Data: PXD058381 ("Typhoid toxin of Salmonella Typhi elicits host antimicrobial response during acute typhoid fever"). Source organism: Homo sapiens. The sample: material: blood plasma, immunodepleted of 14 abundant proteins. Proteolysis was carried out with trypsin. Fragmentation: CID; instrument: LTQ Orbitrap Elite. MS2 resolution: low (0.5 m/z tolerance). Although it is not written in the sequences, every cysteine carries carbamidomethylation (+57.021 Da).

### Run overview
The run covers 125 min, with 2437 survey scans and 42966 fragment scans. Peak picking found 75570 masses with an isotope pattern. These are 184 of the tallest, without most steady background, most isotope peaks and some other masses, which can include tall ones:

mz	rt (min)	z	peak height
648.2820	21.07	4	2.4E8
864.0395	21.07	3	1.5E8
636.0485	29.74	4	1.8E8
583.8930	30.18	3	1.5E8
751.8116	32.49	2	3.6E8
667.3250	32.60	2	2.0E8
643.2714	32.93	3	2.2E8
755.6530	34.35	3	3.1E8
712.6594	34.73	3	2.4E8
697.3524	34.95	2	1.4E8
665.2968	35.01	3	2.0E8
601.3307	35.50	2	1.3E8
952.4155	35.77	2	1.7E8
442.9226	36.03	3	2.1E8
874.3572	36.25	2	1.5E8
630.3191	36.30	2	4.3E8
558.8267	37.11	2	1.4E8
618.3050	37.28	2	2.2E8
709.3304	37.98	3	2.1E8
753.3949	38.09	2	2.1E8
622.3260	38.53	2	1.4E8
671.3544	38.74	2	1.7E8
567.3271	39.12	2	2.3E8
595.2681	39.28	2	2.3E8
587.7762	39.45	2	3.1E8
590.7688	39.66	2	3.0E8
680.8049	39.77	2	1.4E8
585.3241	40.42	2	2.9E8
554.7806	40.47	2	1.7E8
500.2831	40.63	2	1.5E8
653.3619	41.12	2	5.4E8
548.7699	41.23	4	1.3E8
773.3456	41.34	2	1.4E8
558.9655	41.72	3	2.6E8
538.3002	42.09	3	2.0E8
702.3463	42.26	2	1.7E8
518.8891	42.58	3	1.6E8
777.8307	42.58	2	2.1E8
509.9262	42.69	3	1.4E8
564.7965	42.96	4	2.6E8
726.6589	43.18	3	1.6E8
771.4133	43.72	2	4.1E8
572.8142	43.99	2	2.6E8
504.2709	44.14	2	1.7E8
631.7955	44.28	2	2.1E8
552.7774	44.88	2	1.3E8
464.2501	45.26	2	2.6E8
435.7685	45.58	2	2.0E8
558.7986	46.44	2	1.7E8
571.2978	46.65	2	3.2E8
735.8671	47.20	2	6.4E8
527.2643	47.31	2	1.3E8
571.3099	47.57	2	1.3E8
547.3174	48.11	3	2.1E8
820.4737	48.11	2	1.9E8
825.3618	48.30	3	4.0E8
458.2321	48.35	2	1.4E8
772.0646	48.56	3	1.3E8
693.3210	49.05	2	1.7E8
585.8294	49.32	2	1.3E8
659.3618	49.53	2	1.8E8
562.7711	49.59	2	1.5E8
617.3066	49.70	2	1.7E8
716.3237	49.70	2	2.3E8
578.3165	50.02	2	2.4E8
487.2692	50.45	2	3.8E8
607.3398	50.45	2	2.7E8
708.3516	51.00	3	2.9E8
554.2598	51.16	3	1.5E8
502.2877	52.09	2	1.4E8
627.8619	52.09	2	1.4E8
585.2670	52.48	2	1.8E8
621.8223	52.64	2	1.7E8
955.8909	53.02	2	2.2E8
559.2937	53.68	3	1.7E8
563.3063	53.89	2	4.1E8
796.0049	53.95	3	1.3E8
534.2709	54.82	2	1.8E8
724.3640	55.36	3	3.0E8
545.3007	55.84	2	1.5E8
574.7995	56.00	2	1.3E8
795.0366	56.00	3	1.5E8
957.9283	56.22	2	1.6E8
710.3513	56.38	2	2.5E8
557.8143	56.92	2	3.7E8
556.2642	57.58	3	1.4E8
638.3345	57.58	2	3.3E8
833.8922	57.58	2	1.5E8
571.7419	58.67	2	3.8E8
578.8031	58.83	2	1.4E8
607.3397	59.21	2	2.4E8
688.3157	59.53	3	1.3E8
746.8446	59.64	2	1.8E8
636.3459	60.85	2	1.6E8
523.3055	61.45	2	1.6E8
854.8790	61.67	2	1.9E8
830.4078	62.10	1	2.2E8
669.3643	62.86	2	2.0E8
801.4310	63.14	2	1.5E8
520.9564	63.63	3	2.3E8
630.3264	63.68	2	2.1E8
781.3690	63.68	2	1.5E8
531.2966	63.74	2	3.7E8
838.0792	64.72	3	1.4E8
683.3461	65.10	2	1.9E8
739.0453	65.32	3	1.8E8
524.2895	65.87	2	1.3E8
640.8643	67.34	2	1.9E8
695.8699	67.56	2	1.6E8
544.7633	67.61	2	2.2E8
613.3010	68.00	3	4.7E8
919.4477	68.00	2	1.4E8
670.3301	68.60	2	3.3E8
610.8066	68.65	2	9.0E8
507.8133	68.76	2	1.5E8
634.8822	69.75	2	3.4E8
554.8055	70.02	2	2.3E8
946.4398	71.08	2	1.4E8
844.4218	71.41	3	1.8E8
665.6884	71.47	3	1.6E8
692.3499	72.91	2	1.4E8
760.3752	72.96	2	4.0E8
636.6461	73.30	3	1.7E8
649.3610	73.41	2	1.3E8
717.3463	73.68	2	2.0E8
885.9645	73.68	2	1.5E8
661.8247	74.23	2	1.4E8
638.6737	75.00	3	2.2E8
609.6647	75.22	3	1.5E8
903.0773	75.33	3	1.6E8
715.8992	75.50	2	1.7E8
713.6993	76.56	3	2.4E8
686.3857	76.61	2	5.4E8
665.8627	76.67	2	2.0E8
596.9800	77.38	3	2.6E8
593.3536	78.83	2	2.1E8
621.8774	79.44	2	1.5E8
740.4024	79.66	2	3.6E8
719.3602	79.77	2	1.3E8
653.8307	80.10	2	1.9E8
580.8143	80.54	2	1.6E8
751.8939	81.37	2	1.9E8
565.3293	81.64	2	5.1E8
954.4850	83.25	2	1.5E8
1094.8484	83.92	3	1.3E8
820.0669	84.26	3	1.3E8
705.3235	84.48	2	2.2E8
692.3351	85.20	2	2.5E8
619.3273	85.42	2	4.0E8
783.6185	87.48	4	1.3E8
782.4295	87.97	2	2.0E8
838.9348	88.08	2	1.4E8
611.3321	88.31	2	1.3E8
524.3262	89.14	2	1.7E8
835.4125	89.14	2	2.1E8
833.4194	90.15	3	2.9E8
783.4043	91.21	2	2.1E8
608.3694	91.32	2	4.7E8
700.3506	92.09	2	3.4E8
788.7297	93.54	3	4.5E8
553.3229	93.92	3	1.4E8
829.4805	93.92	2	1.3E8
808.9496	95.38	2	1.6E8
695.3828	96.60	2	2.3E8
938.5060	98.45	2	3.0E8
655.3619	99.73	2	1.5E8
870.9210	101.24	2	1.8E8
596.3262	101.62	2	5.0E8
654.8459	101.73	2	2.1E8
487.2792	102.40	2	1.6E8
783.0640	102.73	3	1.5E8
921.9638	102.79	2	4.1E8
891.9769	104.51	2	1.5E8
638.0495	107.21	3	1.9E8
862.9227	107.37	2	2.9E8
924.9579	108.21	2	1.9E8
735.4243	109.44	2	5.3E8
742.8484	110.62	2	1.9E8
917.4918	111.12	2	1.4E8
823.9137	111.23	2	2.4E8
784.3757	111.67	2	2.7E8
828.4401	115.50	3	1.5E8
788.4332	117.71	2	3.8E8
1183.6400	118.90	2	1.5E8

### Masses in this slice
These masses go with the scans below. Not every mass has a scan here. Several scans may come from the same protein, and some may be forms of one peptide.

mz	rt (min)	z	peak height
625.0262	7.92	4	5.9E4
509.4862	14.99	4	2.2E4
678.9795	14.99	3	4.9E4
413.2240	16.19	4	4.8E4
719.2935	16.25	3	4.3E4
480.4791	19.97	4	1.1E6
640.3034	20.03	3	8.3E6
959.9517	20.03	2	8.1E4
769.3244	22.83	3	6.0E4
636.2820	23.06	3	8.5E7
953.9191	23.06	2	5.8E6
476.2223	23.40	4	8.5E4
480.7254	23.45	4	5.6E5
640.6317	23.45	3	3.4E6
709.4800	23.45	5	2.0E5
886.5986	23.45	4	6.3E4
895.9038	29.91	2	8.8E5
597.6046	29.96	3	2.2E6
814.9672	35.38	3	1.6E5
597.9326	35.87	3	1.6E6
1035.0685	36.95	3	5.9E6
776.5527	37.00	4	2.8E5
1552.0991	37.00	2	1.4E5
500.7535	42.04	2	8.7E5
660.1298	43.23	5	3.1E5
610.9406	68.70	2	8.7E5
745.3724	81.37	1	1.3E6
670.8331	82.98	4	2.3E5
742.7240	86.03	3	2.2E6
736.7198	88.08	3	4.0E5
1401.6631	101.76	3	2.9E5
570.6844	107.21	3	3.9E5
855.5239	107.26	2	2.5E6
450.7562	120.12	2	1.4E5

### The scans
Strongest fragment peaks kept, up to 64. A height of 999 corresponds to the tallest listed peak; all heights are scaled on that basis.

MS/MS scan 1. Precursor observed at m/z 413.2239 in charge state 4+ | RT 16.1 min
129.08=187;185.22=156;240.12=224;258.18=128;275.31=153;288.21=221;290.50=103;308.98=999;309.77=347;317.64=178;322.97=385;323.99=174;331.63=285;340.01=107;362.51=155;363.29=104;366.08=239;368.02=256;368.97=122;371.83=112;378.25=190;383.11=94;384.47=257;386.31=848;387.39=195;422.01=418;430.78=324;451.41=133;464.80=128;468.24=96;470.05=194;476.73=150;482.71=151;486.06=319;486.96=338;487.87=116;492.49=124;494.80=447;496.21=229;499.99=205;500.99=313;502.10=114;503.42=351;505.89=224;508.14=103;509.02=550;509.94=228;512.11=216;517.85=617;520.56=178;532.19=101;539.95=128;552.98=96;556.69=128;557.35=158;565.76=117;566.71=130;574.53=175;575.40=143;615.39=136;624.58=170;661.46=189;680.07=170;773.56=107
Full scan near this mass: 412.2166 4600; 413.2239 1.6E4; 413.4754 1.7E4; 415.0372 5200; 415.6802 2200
Match: NCQKLYLDLDVIR, probability 99%
What each peak is:
- y_7 2+, 422.01
- b_5 2+, 322.97
- y_2, 288.21
- y_10 2+, 624.58
- y_5, 615.39

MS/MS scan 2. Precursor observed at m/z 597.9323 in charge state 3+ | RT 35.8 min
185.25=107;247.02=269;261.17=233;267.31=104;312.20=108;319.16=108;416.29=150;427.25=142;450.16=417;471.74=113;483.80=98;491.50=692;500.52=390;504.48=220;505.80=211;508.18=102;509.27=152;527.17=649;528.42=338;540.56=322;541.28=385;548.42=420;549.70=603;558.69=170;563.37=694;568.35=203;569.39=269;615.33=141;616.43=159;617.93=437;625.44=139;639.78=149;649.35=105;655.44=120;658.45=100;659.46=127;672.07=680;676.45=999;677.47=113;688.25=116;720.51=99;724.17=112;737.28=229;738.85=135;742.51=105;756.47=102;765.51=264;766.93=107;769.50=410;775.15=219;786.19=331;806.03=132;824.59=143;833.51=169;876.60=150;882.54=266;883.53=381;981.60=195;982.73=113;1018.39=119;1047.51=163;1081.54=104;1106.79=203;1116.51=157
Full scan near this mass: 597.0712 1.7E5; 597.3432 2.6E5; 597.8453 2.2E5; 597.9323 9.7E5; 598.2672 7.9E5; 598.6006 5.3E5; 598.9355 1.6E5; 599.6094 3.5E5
Match: CHTCQN[+0.9840]GGTVILMDGK, probability 70% / CHTCQ[+0.9840]NGGTVILMDGK, probability 15%
The fragments leave the site open.
What each peak is, taking the likeliest candidate:
- y_6, 676.45
- y_5, 563.37
- b_12 2+, 672.07
- b_10-H2O 2+, 549.70
- y_4, 450.16
- b_13 2+, 737.28
- b_10 2+, 558.69
- b_10, 1116.51
- b_9 2+, 509.27
- y_8, 876.60
- b_11 2+, 615.33
- y_6 13C, 677.47
- y_3, 319.16
- y_6-H2O, 658.45

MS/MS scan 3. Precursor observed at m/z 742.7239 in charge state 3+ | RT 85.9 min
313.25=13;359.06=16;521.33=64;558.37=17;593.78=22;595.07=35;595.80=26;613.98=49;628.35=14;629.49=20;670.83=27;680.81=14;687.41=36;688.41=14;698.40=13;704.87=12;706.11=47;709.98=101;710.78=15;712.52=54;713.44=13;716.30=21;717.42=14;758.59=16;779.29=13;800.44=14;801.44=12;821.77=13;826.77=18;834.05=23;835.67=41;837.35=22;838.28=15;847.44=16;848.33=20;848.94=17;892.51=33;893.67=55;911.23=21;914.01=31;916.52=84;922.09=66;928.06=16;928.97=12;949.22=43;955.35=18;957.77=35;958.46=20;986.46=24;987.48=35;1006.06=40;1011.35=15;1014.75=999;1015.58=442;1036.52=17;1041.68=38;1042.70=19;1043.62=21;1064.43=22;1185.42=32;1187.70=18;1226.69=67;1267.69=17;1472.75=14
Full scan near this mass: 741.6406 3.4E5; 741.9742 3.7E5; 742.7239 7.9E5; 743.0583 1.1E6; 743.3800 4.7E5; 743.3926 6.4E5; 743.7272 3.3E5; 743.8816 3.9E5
Match: VVGGEDAKPGQFPWQ[+0.9840]VVLNGK, probability 50% / VVGGEDAKPGQFPWQVVLN[+0.9840]GK, probability 50%
The fragments leave the site open.
What each peak is, taking the likeliest candidate:
- y_19 2+, 1014.75
- y_20 3+, 709.98
- y_9 2+, 521.33
- y_15 2+, 835.67
- y_9, 1041.68
- y_12 2+, 687.41
- y_10 2+, 595.07
- y_17 2+, 957.77
- b_10-H2O, 892.51
- b_12, 1185.42
- y_16 3+, 595.80
- y_20 2+, 1064.43
- y_9 13C, 1042.70

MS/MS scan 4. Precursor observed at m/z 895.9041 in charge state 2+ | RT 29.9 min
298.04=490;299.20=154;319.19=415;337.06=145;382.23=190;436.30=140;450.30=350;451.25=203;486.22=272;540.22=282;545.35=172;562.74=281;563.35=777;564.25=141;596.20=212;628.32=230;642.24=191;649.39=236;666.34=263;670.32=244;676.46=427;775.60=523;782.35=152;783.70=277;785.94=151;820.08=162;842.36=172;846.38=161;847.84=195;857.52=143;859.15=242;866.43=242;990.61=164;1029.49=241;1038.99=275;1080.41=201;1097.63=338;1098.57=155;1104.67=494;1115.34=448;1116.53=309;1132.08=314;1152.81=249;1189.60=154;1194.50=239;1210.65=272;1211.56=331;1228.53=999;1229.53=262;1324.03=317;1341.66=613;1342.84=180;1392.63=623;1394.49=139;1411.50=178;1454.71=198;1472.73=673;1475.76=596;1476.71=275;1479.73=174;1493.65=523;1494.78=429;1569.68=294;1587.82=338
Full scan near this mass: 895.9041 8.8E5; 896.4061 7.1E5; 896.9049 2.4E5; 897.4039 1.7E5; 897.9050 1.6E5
Match: CHTCQNGGTVILMDGK, probability 99%
What each peak is:
- b_11, 1228.53
- y_5, 563.35
- b_13, 1472.73
- y_13, 1392.63
- b_12, 1341.66
- y_7, 775.60
- y_14, 1493.65
- y_11, 1104.67
- b_2, 298.04
- y_14 13C, 1494.78
- y_6, 676.46
- y_3, 319.19
- y_4, 450.30
- b_14, 1587.82
- b_11-NH3, 1211.56
- b_14-H2O, 1569.68
- b_11-H2O, 1210.65
- b_11 13C, 1229.53
- b_5-NH3, 670.32
- b_13-H2O, 1454.71
- b_12 13C, 1342.84
- y_5-H2O, 545.35
- y_10, 990.61
- y_5 13C, 564.25

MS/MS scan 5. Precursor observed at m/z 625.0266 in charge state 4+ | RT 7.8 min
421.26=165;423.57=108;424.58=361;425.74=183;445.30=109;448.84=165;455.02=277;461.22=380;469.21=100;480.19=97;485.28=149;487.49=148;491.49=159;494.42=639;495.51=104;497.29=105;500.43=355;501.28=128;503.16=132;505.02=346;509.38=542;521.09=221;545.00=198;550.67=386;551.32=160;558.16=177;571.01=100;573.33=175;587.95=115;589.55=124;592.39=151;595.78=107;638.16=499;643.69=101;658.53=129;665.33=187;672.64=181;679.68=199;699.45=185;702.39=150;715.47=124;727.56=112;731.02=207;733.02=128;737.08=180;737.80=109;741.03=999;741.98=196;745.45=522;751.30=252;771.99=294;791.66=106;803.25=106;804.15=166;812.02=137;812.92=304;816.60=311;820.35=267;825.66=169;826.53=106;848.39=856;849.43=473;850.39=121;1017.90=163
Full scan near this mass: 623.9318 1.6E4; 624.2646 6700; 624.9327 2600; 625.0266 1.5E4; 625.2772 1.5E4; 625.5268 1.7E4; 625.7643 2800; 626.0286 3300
Match: GKRPYQEGTPCSQCPSGYHCK, probability 99%
What each peak is:
- y_12 2+, 741.03
- y_7, 848.39
- y_12 3+, 494.42
- b_9 2+, 509.38
- b_13 2+, 745.45
- b_11 2+, 638.16
- y_7 13C, 849.43
- b_14 3+, 550.67
- b_14-H2O 2+, 816.60
- y_6, 751.30
- b_14 2+, 825.66
- y_13 2+, 791.66

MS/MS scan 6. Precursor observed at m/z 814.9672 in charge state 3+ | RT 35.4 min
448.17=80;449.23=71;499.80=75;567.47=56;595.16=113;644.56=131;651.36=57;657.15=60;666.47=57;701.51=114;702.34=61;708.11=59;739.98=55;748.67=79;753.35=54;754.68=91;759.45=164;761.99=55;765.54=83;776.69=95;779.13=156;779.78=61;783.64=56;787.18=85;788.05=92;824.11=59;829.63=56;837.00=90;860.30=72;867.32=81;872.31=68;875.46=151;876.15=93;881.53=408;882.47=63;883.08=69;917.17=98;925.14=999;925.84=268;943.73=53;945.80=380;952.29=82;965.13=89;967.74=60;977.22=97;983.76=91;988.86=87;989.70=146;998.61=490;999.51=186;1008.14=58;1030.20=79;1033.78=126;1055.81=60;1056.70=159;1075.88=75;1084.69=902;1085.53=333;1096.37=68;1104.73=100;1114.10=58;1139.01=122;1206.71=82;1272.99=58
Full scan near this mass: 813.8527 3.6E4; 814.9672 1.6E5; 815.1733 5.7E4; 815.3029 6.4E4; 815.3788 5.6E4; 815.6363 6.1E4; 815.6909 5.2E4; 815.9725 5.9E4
Match: DCGDFSDEDDCESEPRPPCR, probability 99%
What each peak is:
- y_15 2+, 925.14
- y_18 2+, 1084.69
- y_8 or y_16 2+, 998.61
- y_14 2+, 881.53
- y_12 2+, 759.45
- b_7-H2O, 779.13
- y_10 2+, 644.56
- b_5, 595.16
- y_19 3+, 776.69
- b_4, 448.17
- y_8 2+, 499.80
- y_17 2+, 1055.81
- y_13 2+, 824.11

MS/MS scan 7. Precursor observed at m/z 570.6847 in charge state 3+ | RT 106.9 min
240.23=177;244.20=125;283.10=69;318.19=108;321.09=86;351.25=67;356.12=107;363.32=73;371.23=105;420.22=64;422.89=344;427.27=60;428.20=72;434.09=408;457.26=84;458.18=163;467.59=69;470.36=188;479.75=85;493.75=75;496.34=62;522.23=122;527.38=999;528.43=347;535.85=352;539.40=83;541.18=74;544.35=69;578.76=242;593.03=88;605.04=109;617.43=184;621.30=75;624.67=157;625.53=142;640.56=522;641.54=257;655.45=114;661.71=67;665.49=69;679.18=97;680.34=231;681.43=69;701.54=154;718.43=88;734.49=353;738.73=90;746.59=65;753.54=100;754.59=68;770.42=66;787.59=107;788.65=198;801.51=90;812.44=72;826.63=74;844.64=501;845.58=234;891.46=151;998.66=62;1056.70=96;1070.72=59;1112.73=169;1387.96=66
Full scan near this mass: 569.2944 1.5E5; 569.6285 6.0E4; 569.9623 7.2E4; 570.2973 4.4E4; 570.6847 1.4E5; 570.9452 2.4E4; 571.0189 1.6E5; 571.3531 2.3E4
Match: SVARLLLQAGKAGLQGK, probability 90%
What each peak is:
- b_5, 527.38
- b_6, 640.56
- y_11 2+, 535.85
- b_5 13C, 528.43
- b_13 3+, 422.89
- b_6 13C, 641.54
- b_3-H2O, 240.23
- b_13-H2O 2+, 624.67
- y_7, 701.54
- b_16 3+, 522.23
- b_12 2+, 605.04
- b_7, 753.54
- b_6 2+, 321.09
- y_10 2+, 479.75
- y_4-NH3, 428.20
- y_7 2+, 351.25
- b_10-H2O 2+, 496.34
- y_4-H2O, 427.27
- y_11, 1070.72

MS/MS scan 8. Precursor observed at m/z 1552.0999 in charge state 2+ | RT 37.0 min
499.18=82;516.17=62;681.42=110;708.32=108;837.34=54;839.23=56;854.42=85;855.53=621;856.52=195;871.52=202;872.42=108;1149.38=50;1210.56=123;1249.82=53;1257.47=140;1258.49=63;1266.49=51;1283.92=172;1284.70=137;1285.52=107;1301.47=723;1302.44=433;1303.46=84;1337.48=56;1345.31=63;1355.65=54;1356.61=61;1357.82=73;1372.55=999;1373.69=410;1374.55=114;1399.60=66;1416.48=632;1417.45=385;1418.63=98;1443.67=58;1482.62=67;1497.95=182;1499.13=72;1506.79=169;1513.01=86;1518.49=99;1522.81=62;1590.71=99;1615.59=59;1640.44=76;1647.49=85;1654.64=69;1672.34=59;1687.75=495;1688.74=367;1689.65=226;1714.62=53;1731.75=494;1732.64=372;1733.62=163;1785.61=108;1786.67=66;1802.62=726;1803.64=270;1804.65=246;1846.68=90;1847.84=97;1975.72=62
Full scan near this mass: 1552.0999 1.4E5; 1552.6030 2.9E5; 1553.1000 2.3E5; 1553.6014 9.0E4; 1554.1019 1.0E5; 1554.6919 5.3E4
Match: RQCVPTEPCEDAEDDCGNDFQCSTGR, probability 90%
What each peak is:
- b_11, 1372.55
- b_15, 1802.62
- y_11, 1301.47
- y_12, 1416.48
- y_7, 855.53
- b_14, 1687.75
- y_15, 1731.75
- y_11 13C, 1302.44
- b_11 13C, 1373.69
- y_12 13C, 1417.45
- y_15 13C, 1732.64
- b_14 13C, 1688.74
- b_15 13C, 1803.64
- b_7, 871.52
- y_7 13C, 856.52
- b_10, 1257.47
- b_7 13C, 872.42
- y_6, 708.32
- b_15-NH3, 1785.61
- y_16 13C, 1847.84
- y_16, 1846.68
- b_7-NH3, 854.42
- b_15-NH3 13C, 1786.67
- y_12-NH3, 1399.60
- b_10 13C, 1258.49
- y_17, 1975.72
- a_4, 516.17
- b_12, 1443.67
- b_11-NH3, 1355.65
- y_7-H2O, 837.34
- y_15-NH3, 1714.62

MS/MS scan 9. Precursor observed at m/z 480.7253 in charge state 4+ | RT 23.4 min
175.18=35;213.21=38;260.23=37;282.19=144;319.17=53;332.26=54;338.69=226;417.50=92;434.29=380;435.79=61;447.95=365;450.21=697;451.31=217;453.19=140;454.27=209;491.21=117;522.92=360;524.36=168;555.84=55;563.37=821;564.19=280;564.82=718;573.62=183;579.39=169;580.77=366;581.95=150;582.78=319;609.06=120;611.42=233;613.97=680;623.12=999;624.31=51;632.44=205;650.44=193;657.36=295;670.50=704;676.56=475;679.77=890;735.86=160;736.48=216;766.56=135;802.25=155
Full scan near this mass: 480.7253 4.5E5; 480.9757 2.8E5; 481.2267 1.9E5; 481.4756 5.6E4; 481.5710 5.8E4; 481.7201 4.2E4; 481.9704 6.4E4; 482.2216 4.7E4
Against scan 4, this peptide measures about 129.08 Da heavier. Shared peaks include scan 4's y_3, y_4, y_5 and y_6.
Match: KCHTCQN[+0.9840]GGTVILMDGK, probability 85% / KCHTCQ[+0.9840]NGGTVILMDGK, probability 5%
The fragments leave the site open.
What each peak is, taking the likeliest candidate:
- b_11 2+, 623.12
- b_12 2+, 679.77
- y_5, 563.37
- y_4, 450.21
- b_11-H2O 2+, 613.97
- y_6, 676.56
- b_9 2+, 522.92
- y_5 13C, 564.19
- y_6 2+, 338.69
- y_4 13C, 451.31
- b_10 2+, 573.62
- b_13 2+, 735.86
- y_5 2+, 282.19
- b_13 3+, 491.21
- y_3, 319.17

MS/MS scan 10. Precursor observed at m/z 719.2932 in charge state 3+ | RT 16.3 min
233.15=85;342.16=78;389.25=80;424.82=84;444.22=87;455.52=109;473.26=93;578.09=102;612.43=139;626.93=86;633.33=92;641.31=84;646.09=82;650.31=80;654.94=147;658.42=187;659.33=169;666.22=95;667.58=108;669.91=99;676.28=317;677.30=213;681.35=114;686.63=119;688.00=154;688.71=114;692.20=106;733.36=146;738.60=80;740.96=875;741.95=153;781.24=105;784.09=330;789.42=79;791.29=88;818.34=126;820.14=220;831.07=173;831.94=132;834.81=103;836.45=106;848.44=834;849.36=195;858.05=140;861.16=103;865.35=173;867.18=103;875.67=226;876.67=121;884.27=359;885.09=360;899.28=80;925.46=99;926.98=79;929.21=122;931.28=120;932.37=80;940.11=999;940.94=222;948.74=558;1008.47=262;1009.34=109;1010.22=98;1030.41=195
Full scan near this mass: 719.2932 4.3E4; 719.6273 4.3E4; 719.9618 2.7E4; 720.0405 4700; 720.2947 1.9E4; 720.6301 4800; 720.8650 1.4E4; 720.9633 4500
Against scan 5, this peptide measures about 341.22 Da lighter. The peaks in common include scan 5's y_7, y_12 2+ and y_13 2+. Shifted by that mass, divided by the ion's charge: scan 5's b_14 2+ to 654.94 (b_11 2+ here).
Match: PYQEGTPCSQCPSGYHCK, probability 99%
What each peak is:
- y_12 2+, 740.96
- y_7, 848.44
- y_16 2+, 948.74
- y_15 2+, 884.27
- b_6, 676.28
- y_8, 1008.47
- y_14 2+, 820.14
- y_17 2+, 1030.41
- y_7 13C, 849.36
- b_6-H2O, 658.42
- b_11 2+, 654.94
- y_6-H2O, 733.36
- y_10 2+, 612.43
- y_8 13C, 1009.34
- y_11 2+, 692.20
- b_16 2+, 925.46
- y_13 2+, 791.29
- y_3, 444.22
- a_2, 233.15
- b_3, 389.25

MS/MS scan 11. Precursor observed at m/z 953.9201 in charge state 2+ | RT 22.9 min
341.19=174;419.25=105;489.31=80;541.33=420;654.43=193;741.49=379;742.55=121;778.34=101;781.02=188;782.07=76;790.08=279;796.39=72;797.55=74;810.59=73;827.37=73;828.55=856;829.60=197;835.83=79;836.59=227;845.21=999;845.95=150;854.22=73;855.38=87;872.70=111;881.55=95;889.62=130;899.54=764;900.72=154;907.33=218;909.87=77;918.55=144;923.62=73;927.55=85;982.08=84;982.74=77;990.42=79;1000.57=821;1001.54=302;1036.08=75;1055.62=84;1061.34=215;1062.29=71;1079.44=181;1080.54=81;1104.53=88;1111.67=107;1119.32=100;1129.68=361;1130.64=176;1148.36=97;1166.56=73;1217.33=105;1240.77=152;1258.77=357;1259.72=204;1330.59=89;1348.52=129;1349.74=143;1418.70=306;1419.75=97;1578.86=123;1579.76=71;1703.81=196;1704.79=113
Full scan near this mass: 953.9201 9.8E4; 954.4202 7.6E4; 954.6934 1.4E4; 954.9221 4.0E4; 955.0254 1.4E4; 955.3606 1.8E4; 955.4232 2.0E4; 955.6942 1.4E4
Match: AEQCCEETASSISLHGK, probability 99%
What each peak is:
- y_8, 828.55
- y_10, 1000.57
- y_9, 899.54
- y_5, 541.33
- y_7, 741.49
- y_11, 1129.68
- y_12, 1258.77
- y_13, 1418.70
- y_10 13C, 1001.54
- y_14 2+, 790.08
- b_7, 907.33
- b_9-H2O, 1061.34
- y_12 13C, 1259.72
- y_8 13C, 829.60
- b_15, 1703.81
- y_6, 654.43
- y_14-H2O 2+, 781.02
- b_9, 1079.44
- y_11 13C, 1130.64
- y_3, 341.19
- y_9 13C, 900.72
- y_16 2+, 918.55
- b_12-H2O, 1348.52
- y_14, 1578.86
- y_7 13C, 742.55
- b_15 13C, 1704.79
- y_11-H2O, 1111.67
- b_6, 778.34
- b_10-H2O, 1148.36
- y_13 13C, 1419.75
- y_9-H2O, 881.55
- b_9 13C, 1080.54
- b_4, 489.31
- b_8-H2O, 990.42
- y_10-H2O, 982.74
- b_10, 1166.56
- y_8-H2O, 810.59
- y_15 2+, 854.22
- b_9-H2O 13C, 1062.29
- y_14 13C, 1579.76

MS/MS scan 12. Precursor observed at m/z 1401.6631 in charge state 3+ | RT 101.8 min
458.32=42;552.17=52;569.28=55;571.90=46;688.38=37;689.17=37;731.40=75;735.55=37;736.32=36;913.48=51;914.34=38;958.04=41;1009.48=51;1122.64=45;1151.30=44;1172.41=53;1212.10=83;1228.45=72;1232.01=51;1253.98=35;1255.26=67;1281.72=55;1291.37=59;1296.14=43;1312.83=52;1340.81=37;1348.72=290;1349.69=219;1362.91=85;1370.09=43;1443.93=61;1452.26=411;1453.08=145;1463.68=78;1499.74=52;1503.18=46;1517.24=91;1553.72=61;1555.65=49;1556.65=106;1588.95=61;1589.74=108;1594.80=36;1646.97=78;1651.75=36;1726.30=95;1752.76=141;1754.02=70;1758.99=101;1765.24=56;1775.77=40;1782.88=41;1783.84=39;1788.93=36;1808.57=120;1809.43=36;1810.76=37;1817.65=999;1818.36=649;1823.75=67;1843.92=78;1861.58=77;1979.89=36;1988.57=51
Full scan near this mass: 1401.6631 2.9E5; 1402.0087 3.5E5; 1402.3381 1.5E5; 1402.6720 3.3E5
Match: VQQNVPSGTDTGDPQ[+0.9840]SKPLGDWAAGTMDPESSIFIEDAIK, probability 35% / VQQNVPSGTDTGDPQSKPLGDWAAGTMDPESSIFIEDAIK picked at isotope +1, probability 20% / VQQN[+0.9840]VPSGTDTGDPQSKPLGDWAAGTMDPESSIFIEDAIK, probability 10%
What each peak is, taking the likeliest candidate:
- y_35 2+, 1817.65
- y_27 2+, 1452.26
- y_12, 1348.72
- y_12 13C, 1349.69
- y_16, 1752.76
- y_30 2+, 1589.74
- y_33 2+, 1726.30
- y_35 3+, 1212.10
- y_13, 1463.68
- y_31 2+, 1646.97
- y_17, 1823.75
- b_5, 569.28
- b_5-NH3, 552.17
- y_23 2+, 1232.01
- b_10-NH3, 1009.48
- y_38 2+, 1988.57
- y_10, 1122.64
- y_6, 688.38
- y_14, 1594.80

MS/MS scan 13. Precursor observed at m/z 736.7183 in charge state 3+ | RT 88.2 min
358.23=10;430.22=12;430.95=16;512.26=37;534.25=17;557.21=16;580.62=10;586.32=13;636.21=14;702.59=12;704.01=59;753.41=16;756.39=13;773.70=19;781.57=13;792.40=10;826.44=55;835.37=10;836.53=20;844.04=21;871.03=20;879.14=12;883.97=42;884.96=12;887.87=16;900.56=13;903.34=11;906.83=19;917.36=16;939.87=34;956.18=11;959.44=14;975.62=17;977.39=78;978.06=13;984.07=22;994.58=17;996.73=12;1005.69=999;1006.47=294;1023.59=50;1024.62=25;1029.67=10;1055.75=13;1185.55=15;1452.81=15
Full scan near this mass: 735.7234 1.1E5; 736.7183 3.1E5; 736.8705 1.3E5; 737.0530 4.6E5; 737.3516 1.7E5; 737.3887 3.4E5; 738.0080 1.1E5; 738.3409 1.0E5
Match: VVGGEDAKPGQFPWQ[-17.0265]VVLNGK, probability 20% / VVGGEDAKPGQFPWQVVLN[-17.0265]GK, probability 15%
The fragments leave the site open.
What each peak is, taking the likeliest candidate:
- y_19 2+, 1005.69
- y_18 2+, 977.39
- y_20 3+, 704.01
- y_15 2+, 826.44
- y_9, 1023.59
- y_16 2+, 883.97
- y_9 13C, 1024.62

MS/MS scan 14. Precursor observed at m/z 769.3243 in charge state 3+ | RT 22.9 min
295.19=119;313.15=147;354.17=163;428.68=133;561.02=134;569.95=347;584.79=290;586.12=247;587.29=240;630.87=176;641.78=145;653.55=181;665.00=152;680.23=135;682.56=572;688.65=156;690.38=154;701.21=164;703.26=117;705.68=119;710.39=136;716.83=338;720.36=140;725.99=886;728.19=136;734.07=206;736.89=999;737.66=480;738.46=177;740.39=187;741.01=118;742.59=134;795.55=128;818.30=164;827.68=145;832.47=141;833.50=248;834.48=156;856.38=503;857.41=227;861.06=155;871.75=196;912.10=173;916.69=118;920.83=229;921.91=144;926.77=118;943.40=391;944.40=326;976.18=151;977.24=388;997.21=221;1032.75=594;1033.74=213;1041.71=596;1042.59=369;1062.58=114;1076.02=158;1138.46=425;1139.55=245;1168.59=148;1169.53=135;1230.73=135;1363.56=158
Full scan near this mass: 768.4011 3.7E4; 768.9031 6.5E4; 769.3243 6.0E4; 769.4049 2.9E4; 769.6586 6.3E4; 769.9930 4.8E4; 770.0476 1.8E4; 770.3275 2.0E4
Match: SHEIWTHSCPQSPGN[+0.9840]GTDASH, probability 75%
What each peak is:
- b_12 2+, 725.99
- y_19 2+, 1041.71
- b_19 2+, 1032.75
- b_11 2+, 682.56
- y_9, 856.38
- b_9, 1138.46
- y_10, 943.40
- y_18 2+, 977.24
- b_9 2+, 569.95
- b_12-H2O 2+, 716.83
- y_12 2+, 584.79
- b_9 13C, 1139.55
- y_17 2+, 920.83
- y_9 13C, 857.41
- b_18 2+, 997.21
- b_3, 354.17
- b_20 2+, 1076.02
- b_11, 1363.56
- y_13 2+, 665.00
- y_12, 1168.59
- y_16 2+, 827.68
- y_12 13C, 1169.53
- y_9 2+, 428.68

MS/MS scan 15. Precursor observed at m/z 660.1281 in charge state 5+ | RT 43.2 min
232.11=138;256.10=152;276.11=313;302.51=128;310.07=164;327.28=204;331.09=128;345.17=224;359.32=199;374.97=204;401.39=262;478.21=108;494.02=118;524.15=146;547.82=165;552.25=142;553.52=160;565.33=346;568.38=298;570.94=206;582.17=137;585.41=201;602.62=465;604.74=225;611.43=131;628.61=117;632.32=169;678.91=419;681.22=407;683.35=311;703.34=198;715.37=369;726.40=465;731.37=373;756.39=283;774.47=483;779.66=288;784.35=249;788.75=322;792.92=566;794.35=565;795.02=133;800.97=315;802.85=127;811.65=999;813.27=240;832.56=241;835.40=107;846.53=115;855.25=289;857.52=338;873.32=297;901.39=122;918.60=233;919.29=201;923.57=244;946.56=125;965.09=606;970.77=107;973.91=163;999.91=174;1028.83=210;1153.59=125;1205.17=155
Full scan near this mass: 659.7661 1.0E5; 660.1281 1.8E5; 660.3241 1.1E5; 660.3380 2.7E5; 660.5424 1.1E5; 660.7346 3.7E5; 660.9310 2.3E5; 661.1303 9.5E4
Match: not identified

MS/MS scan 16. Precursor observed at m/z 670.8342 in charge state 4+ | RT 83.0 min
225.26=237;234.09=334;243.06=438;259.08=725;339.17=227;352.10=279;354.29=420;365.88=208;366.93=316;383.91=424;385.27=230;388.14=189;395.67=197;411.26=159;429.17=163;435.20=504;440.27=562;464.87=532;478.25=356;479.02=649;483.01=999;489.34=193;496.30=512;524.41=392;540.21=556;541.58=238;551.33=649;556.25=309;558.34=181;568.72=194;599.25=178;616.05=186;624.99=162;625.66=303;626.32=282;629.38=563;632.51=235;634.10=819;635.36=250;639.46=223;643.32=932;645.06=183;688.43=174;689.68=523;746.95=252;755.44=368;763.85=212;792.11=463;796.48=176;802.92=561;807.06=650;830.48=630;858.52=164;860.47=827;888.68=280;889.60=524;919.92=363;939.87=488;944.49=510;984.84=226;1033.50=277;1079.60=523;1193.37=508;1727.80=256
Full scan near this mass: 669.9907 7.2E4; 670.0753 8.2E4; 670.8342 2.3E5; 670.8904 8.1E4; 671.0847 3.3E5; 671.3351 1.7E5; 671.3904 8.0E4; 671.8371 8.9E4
Match: no reliable match

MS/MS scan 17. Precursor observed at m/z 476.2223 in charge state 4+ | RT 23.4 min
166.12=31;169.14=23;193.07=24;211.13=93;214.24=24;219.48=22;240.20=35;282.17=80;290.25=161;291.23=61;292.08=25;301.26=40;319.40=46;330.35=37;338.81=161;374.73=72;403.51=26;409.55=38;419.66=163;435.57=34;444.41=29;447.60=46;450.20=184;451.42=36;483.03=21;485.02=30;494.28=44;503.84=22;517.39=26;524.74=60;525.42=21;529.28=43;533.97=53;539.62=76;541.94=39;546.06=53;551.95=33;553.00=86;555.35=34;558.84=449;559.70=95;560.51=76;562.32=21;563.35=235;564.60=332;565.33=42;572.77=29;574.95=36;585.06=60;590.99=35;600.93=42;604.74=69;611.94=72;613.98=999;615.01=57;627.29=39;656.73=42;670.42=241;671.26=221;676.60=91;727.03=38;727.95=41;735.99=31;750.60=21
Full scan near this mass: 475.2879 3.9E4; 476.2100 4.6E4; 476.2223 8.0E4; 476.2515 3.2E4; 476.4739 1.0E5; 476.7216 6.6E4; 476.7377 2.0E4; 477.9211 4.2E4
Match: KCHTCQ[-17.0265]NGGTVILMDGK, probability 20% / KCHTCQN[-17.0265]GGTVILMDGK, probability 20%
The fragments leave the site open.
What each peak is, taking the likeliest candidate:
- b_11 2+, 613.98
- b_10 2+, 564.60
- b_12 2+, 670.42
- y_5, 563.35
- y_4, 450.20
- y_6 2+, 338.81
- y_6, 676.60
- y_11 2+, 553.00
- y_5 2+, 282.17

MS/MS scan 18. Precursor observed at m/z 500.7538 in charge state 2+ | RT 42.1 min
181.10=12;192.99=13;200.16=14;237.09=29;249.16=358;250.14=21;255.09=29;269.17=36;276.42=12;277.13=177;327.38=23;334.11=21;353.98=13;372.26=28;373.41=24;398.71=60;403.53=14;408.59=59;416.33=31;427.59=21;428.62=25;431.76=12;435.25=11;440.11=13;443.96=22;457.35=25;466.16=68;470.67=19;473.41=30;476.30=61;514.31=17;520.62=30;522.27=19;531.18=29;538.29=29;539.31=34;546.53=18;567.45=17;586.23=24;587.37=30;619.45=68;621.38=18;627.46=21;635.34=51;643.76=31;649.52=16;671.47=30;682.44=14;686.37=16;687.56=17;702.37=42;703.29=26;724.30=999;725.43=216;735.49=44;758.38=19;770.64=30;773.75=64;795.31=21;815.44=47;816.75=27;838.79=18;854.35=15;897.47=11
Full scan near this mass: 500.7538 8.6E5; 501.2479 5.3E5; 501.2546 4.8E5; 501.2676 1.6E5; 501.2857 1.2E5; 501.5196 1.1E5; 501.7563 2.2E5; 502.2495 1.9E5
Match: LYPTYST[+27.9949]K, probability 40% / LYPTYS[+27.9949]TK, probability 20% / LYPTYSTK[+27.9949], probability 10%
The fragments leave the site open.
What each peak is, taking the likeliest candidate:
- y_6, 724.30
- a_2, 249.16
- b_2, 277.13
- b_4-H2O, 457.35

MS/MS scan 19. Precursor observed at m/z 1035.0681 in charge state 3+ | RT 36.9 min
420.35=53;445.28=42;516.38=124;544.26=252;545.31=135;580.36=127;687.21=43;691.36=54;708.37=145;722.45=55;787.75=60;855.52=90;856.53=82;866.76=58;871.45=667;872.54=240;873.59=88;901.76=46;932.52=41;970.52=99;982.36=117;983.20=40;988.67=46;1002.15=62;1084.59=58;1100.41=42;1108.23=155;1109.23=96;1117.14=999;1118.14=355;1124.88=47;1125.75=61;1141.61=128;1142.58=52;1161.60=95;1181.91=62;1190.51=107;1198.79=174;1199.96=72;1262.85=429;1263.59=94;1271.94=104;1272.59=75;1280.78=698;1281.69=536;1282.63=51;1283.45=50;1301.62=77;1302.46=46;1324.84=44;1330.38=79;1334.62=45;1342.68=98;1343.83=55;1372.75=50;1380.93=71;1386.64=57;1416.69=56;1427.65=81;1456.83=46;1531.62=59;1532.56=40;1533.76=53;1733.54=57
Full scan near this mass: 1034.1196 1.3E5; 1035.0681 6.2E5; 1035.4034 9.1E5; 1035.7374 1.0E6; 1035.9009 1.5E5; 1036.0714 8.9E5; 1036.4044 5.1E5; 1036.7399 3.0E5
The same neutral mass as scan 8, in a different charge state and at about the same time. The peaks in common include that scan's b_7, b_11, y_6, y_7, y_11 and y_12.
Match: RQCVPTEPCEDAEDDCGNDFQCSTGR, probability 99%
What each peak is:
- y_19 2+, 1117.14
- y_22 2+, 1280.78
- b_7, 871.45
- b_21 2+, 1262.85
- b_4, 544.26
- b_7 13C, 872.54
- b_20 2+, 1198.79
- y_19-H2O 2+, 1108.23
- y_6, 708.37
- y_10, 1141.61
- y_5, 580.36
- a_4, 516.38
- b_16 2+, 982.36
- y_8, 970.52
- b_22 2+, 1342.68
- y_7, 855.52
- b_24-H2O 2+, 1427.65
- y_23 2+, 1330.38
- y_11, 1301.62
- y_13, 1531.62
- y_9, 1084.59
- y_12, 1416.69
- b_12 2+, 722.45
- y_6-NH3, 691.36
- y_4, 420.35
- y_10 13C, 1142.58
- b_11, 1372.75
- y_11 13C, 1302.46
- y_17 2+, 988.67
- b_3, 445.28
- y_13 13C, 1532.56

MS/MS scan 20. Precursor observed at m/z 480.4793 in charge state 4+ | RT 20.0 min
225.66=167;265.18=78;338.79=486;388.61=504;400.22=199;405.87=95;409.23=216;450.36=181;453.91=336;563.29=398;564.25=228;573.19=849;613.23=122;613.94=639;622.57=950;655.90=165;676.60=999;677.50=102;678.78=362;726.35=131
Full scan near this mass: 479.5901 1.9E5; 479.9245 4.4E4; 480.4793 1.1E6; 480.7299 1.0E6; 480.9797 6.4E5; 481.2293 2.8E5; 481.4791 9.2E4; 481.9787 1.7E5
Relative to scan 9, this peptide measures about 0.98 Da lighter. Shared peaks include that scan's b_10 2+, y_4, y_5, y_6 and y_6 2+.
Match: KCHTCQNGGTVILMDGK, probability 90%
What each peak is:
- y_6, 676.60
- b_11 2+, 622.57
- b_10 2+, 573.19
- y_7 2+, 388.61
- y_6 2+, 338.79
- y_5, 563.29
- b_12 2+, 678.78
- b_3-NH3, 409.23
- y_4, 450.36
- y_4 2+, 225.66
- y_6 13C, 677.50

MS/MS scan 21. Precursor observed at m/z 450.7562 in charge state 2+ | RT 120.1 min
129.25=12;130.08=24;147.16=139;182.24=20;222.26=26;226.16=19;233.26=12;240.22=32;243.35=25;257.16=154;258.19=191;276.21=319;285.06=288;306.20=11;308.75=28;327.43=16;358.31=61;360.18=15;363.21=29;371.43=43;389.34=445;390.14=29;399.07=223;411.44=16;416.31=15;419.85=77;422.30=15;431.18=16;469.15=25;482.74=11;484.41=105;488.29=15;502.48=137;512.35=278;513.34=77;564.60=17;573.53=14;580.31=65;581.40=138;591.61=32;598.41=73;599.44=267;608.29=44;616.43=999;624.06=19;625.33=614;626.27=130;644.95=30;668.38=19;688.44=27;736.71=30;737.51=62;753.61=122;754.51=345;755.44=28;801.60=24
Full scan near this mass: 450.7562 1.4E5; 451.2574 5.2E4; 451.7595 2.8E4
Match: VLDAIIQE, probability 99%
What each peak is:
- b_6, 625.33
- y_3, 389.34
- y_2, 276.21
- b_5, 512.35
- b_4, 399.07
- y_2-H2O, 258.19
- y_4, 502.48
- b_6 13C, 626.27
- b_7, 753.61
- y_4-H2O or a_5, 484.41
- b_5 13C, 513.34
- y_6, 688.44
- y_1-H2O, 130.08
- y_7, 801.60

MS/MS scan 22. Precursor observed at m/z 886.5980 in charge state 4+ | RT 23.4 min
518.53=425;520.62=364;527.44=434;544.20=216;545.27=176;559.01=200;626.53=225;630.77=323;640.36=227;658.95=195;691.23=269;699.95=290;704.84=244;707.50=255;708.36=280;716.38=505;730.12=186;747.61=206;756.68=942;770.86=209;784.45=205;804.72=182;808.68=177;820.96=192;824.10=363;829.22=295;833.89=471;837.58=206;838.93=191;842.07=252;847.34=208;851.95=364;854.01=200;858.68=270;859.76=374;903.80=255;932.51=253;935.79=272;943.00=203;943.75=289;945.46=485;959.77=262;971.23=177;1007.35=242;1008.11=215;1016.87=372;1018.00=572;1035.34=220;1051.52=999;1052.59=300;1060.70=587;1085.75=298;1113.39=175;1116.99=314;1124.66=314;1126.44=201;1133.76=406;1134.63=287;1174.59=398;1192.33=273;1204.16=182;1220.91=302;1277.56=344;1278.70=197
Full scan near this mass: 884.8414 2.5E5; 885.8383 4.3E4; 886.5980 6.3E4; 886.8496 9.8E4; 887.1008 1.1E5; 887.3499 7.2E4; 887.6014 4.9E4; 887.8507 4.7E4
Match: LRCNGDNDCGDFSDEDDCESEPRPPCRDR, probability 90%
What each peak is:
- y_18 3+ or b_13 2+, 756.68
- y_17 2+, 1060.70
- b_6, 716.38
- b_8, 945.46
- y_8 2+ or b_4-NH3, 527.44
- y_16 2+, 1016.87
- b_11, 1277.56
- y_11 2+, 699.95
- y_23 3+, 943.75
- b_16 2+, 935.79
- y_15 2+, 959.77
- y_17 3+, 707.50
- b_4, 544.20
- y_13 2+, 837.58
- b_11 13C, 1278.70

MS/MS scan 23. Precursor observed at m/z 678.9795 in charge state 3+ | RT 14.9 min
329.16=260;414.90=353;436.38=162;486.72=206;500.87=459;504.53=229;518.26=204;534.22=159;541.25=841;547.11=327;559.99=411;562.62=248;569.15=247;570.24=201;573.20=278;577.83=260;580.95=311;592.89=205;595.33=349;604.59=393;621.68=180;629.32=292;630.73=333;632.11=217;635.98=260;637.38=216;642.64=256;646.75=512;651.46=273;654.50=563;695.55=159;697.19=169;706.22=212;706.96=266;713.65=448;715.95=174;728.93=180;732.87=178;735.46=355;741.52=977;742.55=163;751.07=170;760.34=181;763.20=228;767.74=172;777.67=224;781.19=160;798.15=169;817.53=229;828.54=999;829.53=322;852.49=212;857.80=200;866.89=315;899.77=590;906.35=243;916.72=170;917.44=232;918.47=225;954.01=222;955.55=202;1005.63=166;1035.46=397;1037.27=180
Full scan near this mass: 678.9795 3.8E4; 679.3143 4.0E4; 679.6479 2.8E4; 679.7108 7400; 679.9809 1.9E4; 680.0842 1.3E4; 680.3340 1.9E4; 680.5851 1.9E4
Relative to scan 11, this peptide measures about 128.09 Da heavier. The peaks in common include scan 11's y_5, y_6, y_7 and y_8. Moved by the same mass: scan 11's b_6 to 906.35 (b_7 here), b_7 to 1035.46 (b_8 here).
Match: KAEQCCEETASSISLHGK, probability 99%
What each peak is:
- y_8, 828.54
- y_7, 741.52
- y_5, 541.25
- y_6, 654.50
- y_10 2+, 500.87
- b_8, 1035.46
- b_10 2+, 604.59
- b_10-H2O 2+, 595.33
- y_8 13C, 829.53
- b_3, 329.16
- b_7, 906.35
- y_17 2+, 954.01
- b_8 2+, 518.26
- b_6-NH3, 760.34
- b_16 2+, 916.72
- y_7 13C, 742.55
- y_4-H2O, 436.38

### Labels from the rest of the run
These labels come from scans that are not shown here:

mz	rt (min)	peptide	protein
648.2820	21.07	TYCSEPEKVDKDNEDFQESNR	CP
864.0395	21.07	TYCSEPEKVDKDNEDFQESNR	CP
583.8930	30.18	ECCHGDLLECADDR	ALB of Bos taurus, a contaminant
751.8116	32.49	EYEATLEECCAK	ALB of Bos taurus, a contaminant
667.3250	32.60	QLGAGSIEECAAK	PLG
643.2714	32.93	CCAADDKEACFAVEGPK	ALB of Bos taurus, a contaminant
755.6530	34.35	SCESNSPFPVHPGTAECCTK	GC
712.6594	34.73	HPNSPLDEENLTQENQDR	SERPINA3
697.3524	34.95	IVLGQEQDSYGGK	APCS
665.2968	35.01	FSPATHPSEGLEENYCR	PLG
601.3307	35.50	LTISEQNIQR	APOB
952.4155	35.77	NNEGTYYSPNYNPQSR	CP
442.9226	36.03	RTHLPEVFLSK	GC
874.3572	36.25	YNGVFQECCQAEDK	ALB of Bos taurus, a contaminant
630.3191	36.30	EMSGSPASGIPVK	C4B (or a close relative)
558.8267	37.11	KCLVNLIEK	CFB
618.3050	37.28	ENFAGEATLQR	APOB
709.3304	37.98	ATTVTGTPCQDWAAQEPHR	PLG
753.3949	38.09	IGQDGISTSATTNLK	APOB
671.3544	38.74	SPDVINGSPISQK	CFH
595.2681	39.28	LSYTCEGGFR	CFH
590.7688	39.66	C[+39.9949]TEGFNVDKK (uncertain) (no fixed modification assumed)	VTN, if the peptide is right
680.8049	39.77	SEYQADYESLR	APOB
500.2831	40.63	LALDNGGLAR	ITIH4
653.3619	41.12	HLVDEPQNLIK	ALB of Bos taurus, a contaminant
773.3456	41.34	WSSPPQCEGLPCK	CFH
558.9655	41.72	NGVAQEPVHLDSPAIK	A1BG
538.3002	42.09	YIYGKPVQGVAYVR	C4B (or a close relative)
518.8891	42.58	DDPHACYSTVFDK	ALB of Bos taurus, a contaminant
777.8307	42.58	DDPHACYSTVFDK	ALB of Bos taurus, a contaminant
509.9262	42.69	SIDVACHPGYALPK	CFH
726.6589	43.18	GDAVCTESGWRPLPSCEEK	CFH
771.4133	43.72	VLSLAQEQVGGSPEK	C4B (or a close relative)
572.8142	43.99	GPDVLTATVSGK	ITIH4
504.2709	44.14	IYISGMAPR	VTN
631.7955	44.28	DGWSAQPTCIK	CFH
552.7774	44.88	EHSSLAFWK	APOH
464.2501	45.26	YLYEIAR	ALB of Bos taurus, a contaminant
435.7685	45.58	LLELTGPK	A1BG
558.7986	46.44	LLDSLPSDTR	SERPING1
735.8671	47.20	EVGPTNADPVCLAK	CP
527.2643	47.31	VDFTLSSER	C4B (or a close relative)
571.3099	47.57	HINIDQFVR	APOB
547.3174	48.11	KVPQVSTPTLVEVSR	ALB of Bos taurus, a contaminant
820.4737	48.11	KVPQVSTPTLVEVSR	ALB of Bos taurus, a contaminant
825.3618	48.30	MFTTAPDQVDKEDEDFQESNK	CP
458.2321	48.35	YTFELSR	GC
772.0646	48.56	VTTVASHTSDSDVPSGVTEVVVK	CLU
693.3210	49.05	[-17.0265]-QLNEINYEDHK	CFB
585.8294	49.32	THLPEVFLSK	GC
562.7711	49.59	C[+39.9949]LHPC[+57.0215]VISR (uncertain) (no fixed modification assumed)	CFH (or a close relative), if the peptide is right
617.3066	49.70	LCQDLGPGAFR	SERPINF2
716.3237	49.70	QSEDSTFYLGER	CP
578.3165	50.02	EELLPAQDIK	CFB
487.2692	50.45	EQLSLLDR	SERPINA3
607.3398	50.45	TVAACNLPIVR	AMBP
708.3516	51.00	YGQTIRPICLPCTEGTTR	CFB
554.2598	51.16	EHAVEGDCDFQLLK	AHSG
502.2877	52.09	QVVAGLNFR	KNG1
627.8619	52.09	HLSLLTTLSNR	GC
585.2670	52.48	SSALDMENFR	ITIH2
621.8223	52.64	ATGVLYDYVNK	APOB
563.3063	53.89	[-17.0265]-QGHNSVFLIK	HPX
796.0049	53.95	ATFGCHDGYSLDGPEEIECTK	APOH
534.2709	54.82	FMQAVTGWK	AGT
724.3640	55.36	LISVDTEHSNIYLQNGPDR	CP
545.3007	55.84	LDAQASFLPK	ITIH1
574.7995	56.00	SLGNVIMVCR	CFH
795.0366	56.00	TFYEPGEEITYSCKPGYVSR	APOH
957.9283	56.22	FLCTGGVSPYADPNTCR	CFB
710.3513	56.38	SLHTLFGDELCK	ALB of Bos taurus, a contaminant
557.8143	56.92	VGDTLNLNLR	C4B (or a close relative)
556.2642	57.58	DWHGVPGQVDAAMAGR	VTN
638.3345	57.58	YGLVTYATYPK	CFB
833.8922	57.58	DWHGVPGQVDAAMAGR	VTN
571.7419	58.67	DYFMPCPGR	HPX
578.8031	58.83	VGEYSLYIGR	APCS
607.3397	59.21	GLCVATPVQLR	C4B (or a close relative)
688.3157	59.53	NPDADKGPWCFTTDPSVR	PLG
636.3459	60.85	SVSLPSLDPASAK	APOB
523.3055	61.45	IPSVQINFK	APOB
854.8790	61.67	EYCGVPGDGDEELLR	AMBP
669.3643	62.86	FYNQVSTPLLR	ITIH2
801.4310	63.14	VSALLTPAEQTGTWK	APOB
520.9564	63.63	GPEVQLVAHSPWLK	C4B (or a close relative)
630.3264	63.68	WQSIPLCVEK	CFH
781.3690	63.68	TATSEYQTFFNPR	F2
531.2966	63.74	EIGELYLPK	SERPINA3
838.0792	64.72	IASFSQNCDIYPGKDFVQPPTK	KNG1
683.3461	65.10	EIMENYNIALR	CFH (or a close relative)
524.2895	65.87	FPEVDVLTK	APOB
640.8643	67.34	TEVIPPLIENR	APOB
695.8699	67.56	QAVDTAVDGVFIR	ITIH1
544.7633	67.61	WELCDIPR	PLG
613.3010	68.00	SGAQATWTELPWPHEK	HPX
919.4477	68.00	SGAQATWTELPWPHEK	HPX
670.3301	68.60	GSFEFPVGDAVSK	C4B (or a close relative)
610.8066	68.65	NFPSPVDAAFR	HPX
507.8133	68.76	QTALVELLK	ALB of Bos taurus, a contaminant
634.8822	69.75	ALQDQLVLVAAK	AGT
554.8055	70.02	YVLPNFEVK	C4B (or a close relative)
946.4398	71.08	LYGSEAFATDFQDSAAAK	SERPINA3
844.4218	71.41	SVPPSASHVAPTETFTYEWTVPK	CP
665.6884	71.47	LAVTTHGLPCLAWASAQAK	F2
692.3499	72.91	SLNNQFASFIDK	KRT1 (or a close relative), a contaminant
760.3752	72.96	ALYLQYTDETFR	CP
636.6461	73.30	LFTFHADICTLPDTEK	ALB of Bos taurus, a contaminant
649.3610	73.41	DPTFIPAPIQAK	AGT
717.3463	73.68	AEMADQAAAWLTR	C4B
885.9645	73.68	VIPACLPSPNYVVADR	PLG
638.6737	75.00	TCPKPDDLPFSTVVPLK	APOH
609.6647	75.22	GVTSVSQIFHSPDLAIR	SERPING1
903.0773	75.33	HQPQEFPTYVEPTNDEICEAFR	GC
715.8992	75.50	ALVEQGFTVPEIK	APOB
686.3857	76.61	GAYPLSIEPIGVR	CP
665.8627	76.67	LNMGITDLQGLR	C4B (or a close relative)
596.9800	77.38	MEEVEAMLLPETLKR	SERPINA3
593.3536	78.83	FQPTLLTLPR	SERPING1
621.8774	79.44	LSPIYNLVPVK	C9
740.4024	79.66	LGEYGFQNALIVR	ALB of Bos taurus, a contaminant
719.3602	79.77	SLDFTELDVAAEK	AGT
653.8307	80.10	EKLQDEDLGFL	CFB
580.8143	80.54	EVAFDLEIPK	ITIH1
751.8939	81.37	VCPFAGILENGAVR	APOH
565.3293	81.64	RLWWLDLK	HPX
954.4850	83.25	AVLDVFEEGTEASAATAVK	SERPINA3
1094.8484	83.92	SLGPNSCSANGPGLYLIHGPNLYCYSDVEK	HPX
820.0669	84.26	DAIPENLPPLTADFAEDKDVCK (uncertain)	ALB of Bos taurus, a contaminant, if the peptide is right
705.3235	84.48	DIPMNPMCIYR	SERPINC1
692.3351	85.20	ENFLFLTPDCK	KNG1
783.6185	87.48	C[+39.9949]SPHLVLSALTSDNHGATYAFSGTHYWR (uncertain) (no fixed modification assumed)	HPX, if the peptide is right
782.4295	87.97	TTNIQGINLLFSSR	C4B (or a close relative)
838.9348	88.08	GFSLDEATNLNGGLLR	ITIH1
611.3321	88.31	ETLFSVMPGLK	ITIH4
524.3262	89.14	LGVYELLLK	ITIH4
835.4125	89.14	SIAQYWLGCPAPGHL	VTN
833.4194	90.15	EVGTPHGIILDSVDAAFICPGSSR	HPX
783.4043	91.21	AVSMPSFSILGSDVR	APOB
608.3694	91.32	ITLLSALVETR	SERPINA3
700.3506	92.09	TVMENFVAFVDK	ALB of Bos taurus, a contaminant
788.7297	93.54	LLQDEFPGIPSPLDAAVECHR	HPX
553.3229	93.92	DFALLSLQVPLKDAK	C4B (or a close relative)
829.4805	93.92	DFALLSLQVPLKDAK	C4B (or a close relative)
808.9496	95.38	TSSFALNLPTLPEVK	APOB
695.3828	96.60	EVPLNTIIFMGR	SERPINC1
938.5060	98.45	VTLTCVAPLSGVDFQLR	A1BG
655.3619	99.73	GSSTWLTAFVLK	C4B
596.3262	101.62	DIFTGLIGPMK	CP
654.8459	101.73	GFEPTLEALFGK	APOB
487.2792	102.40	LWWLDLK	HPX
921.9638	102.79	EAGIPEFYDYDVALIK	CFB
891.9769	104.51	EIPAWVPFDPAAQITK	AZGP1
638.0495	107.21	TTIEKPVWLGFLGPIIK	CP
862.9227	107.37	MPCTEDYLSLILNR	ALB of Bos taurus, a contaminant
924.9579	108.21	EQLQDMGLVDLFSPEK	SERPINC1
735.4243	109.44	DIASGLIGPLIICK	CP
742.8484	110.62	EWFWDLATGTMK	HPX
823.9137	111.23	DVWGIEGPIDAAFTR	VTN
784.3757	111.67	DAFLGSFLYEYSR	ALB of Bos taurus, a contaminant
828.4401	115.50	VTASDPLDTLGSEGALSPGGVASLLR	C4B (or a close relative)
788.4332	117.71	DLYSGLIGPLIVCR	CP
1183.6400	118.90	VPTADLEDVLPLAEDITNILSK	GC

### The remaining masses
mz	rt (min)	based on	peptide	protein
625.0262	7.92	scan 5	GKRPYQEGTPCSQCPSGYHCK	PI16
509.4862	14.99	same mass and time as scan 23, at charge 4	KAEQCCEETASSISLHGK	C9
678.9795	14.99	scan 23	KAEQCCEETASSISLHGK	C9
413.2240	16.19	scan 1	NCQKLYLDLDVIR	MMRN2
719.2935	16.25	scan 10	PYQEGTPCSQCPSGYHCK	PI16
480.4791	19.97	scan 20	KCHTCQNGGTVILMDGK	C9
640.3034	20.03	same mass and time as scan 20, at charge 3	KCHTCQNGGTVILMDGK	C9
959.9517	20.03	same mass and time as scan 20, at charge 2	KCHTCQNGGTVILMDGK	C9
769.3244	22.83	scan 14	SHEIWTHSCPQSPGN[+0.9840]GTDASH (uncertain)	SHBG, if the peptide is right
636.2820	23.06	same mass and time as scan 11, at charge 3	AEQCCEETASSISLHGK	C9
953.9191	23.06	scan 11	AEQCCEETASSISLHGK	C9
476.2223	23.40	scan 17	KCHTCQ[-17.0265]NGGTVILMDGK (only a guess)	C9, if the peptide is right
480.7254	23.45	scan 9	KCHTCQN[+0.9840]GGTVILMDGK (site uncertain)	C9
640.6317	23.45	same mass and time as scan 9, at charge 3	KCHTCQN[+0.9840]GGTVILMDGK (site uncertain)	C9
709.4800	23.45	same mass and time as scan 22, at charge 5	LRCNGDNDCGDFSDEDDCESEPRPPCRDR	C9
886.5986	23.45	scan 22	LRCNGDNDCGDFSDEDDCESEPRPPCRDR	C9
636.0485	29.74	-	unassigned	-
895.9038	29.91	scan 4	CHTCQNGGTVILMDGK	C9
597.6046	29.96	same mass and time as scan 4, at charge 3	CHTCQNGGTVILMDGK	C9
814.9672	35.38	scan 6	DCGDFSDEDDCESEPRPPCR	C9
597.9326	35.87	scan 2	CHTCQN[+0.9840]GGTVILMDGK (site uncertain)	C9
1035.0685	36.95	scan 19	RQCVPTEPCEDAEDDCGNDFQCSTGR	C9
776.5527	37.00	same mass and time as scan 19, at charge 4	RQCVPTEPCEDAEDDCGNDFQCSTGR	C9
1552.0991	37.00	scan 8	RQCVPTEPCEDAEDDCGNDFQCSTGR	C9
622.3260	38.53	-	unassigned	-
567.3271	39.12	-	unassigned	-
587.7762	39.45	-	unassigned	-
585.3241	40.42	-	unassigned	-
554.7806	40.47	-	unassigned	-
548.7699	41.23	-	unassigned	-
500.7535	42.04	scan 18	LYPTYST[+27.9949]K (only a guess)	GPLD1, if the peptide is right
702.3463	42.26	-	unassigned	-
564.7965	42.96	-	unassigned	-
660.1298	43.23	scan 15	unassigned	-
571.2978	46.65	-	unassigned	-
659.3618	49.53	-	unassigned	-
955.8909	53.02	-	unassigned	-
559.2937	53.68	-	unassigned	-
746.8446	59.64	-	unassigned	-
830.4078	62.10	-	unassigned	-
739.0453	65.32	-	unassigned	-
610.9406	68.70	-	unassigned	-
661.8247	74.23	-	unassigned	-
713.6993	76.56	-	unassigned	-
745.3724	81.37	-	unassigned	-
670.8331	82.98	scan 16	unassigned	-
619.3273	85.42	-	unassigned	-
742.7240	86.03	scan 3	VVGGEDAKPGQFPWQ[+0.9840]VVLNGK (site uncertain)	F9
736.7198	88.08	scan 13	VVGGEDAKPGQFPWQ[-17.0265]VVLNGK (only a guess)	F9, if the peptide is right
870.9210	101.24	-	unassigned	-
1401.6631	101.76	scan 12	VQQNVPSGTDTGDPQ[+0.9840]SKPLGDWAAGTMDPESSIFIEDAIK (only a guess)	APOL1, if the peptide is right
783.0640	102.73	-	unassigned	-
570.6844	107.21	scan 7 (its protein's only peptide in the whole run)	SVARLLLQAGKAGLQGK	MRM1 (rests on one peptide)
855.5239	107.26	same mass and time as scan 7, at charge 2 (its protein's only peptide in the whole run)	SVARLLLQAGKAGLQGK	MRM1 (rests on one peptide)
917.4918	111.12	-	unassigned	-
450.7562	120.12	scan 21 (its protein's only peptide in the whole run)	VLDAIIQE	SMC4 (rests on one peptide)

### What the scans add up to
- Scans 2, 4, 6, 8, 9, 11, 19, 20, 22 and 23: 7 peptides of Complement component C9 (C9, P02748). These scans cover residues 86-111, 117-145, 250-267 and 509-525 of its 559 residues. Scan 17 may belong here too.
- Scans 5 and 10: 2 peptides of Peptidase inhibitor 16 (PI16, Q6UXB8). These scans cover residues 173-193 of its 463 residues.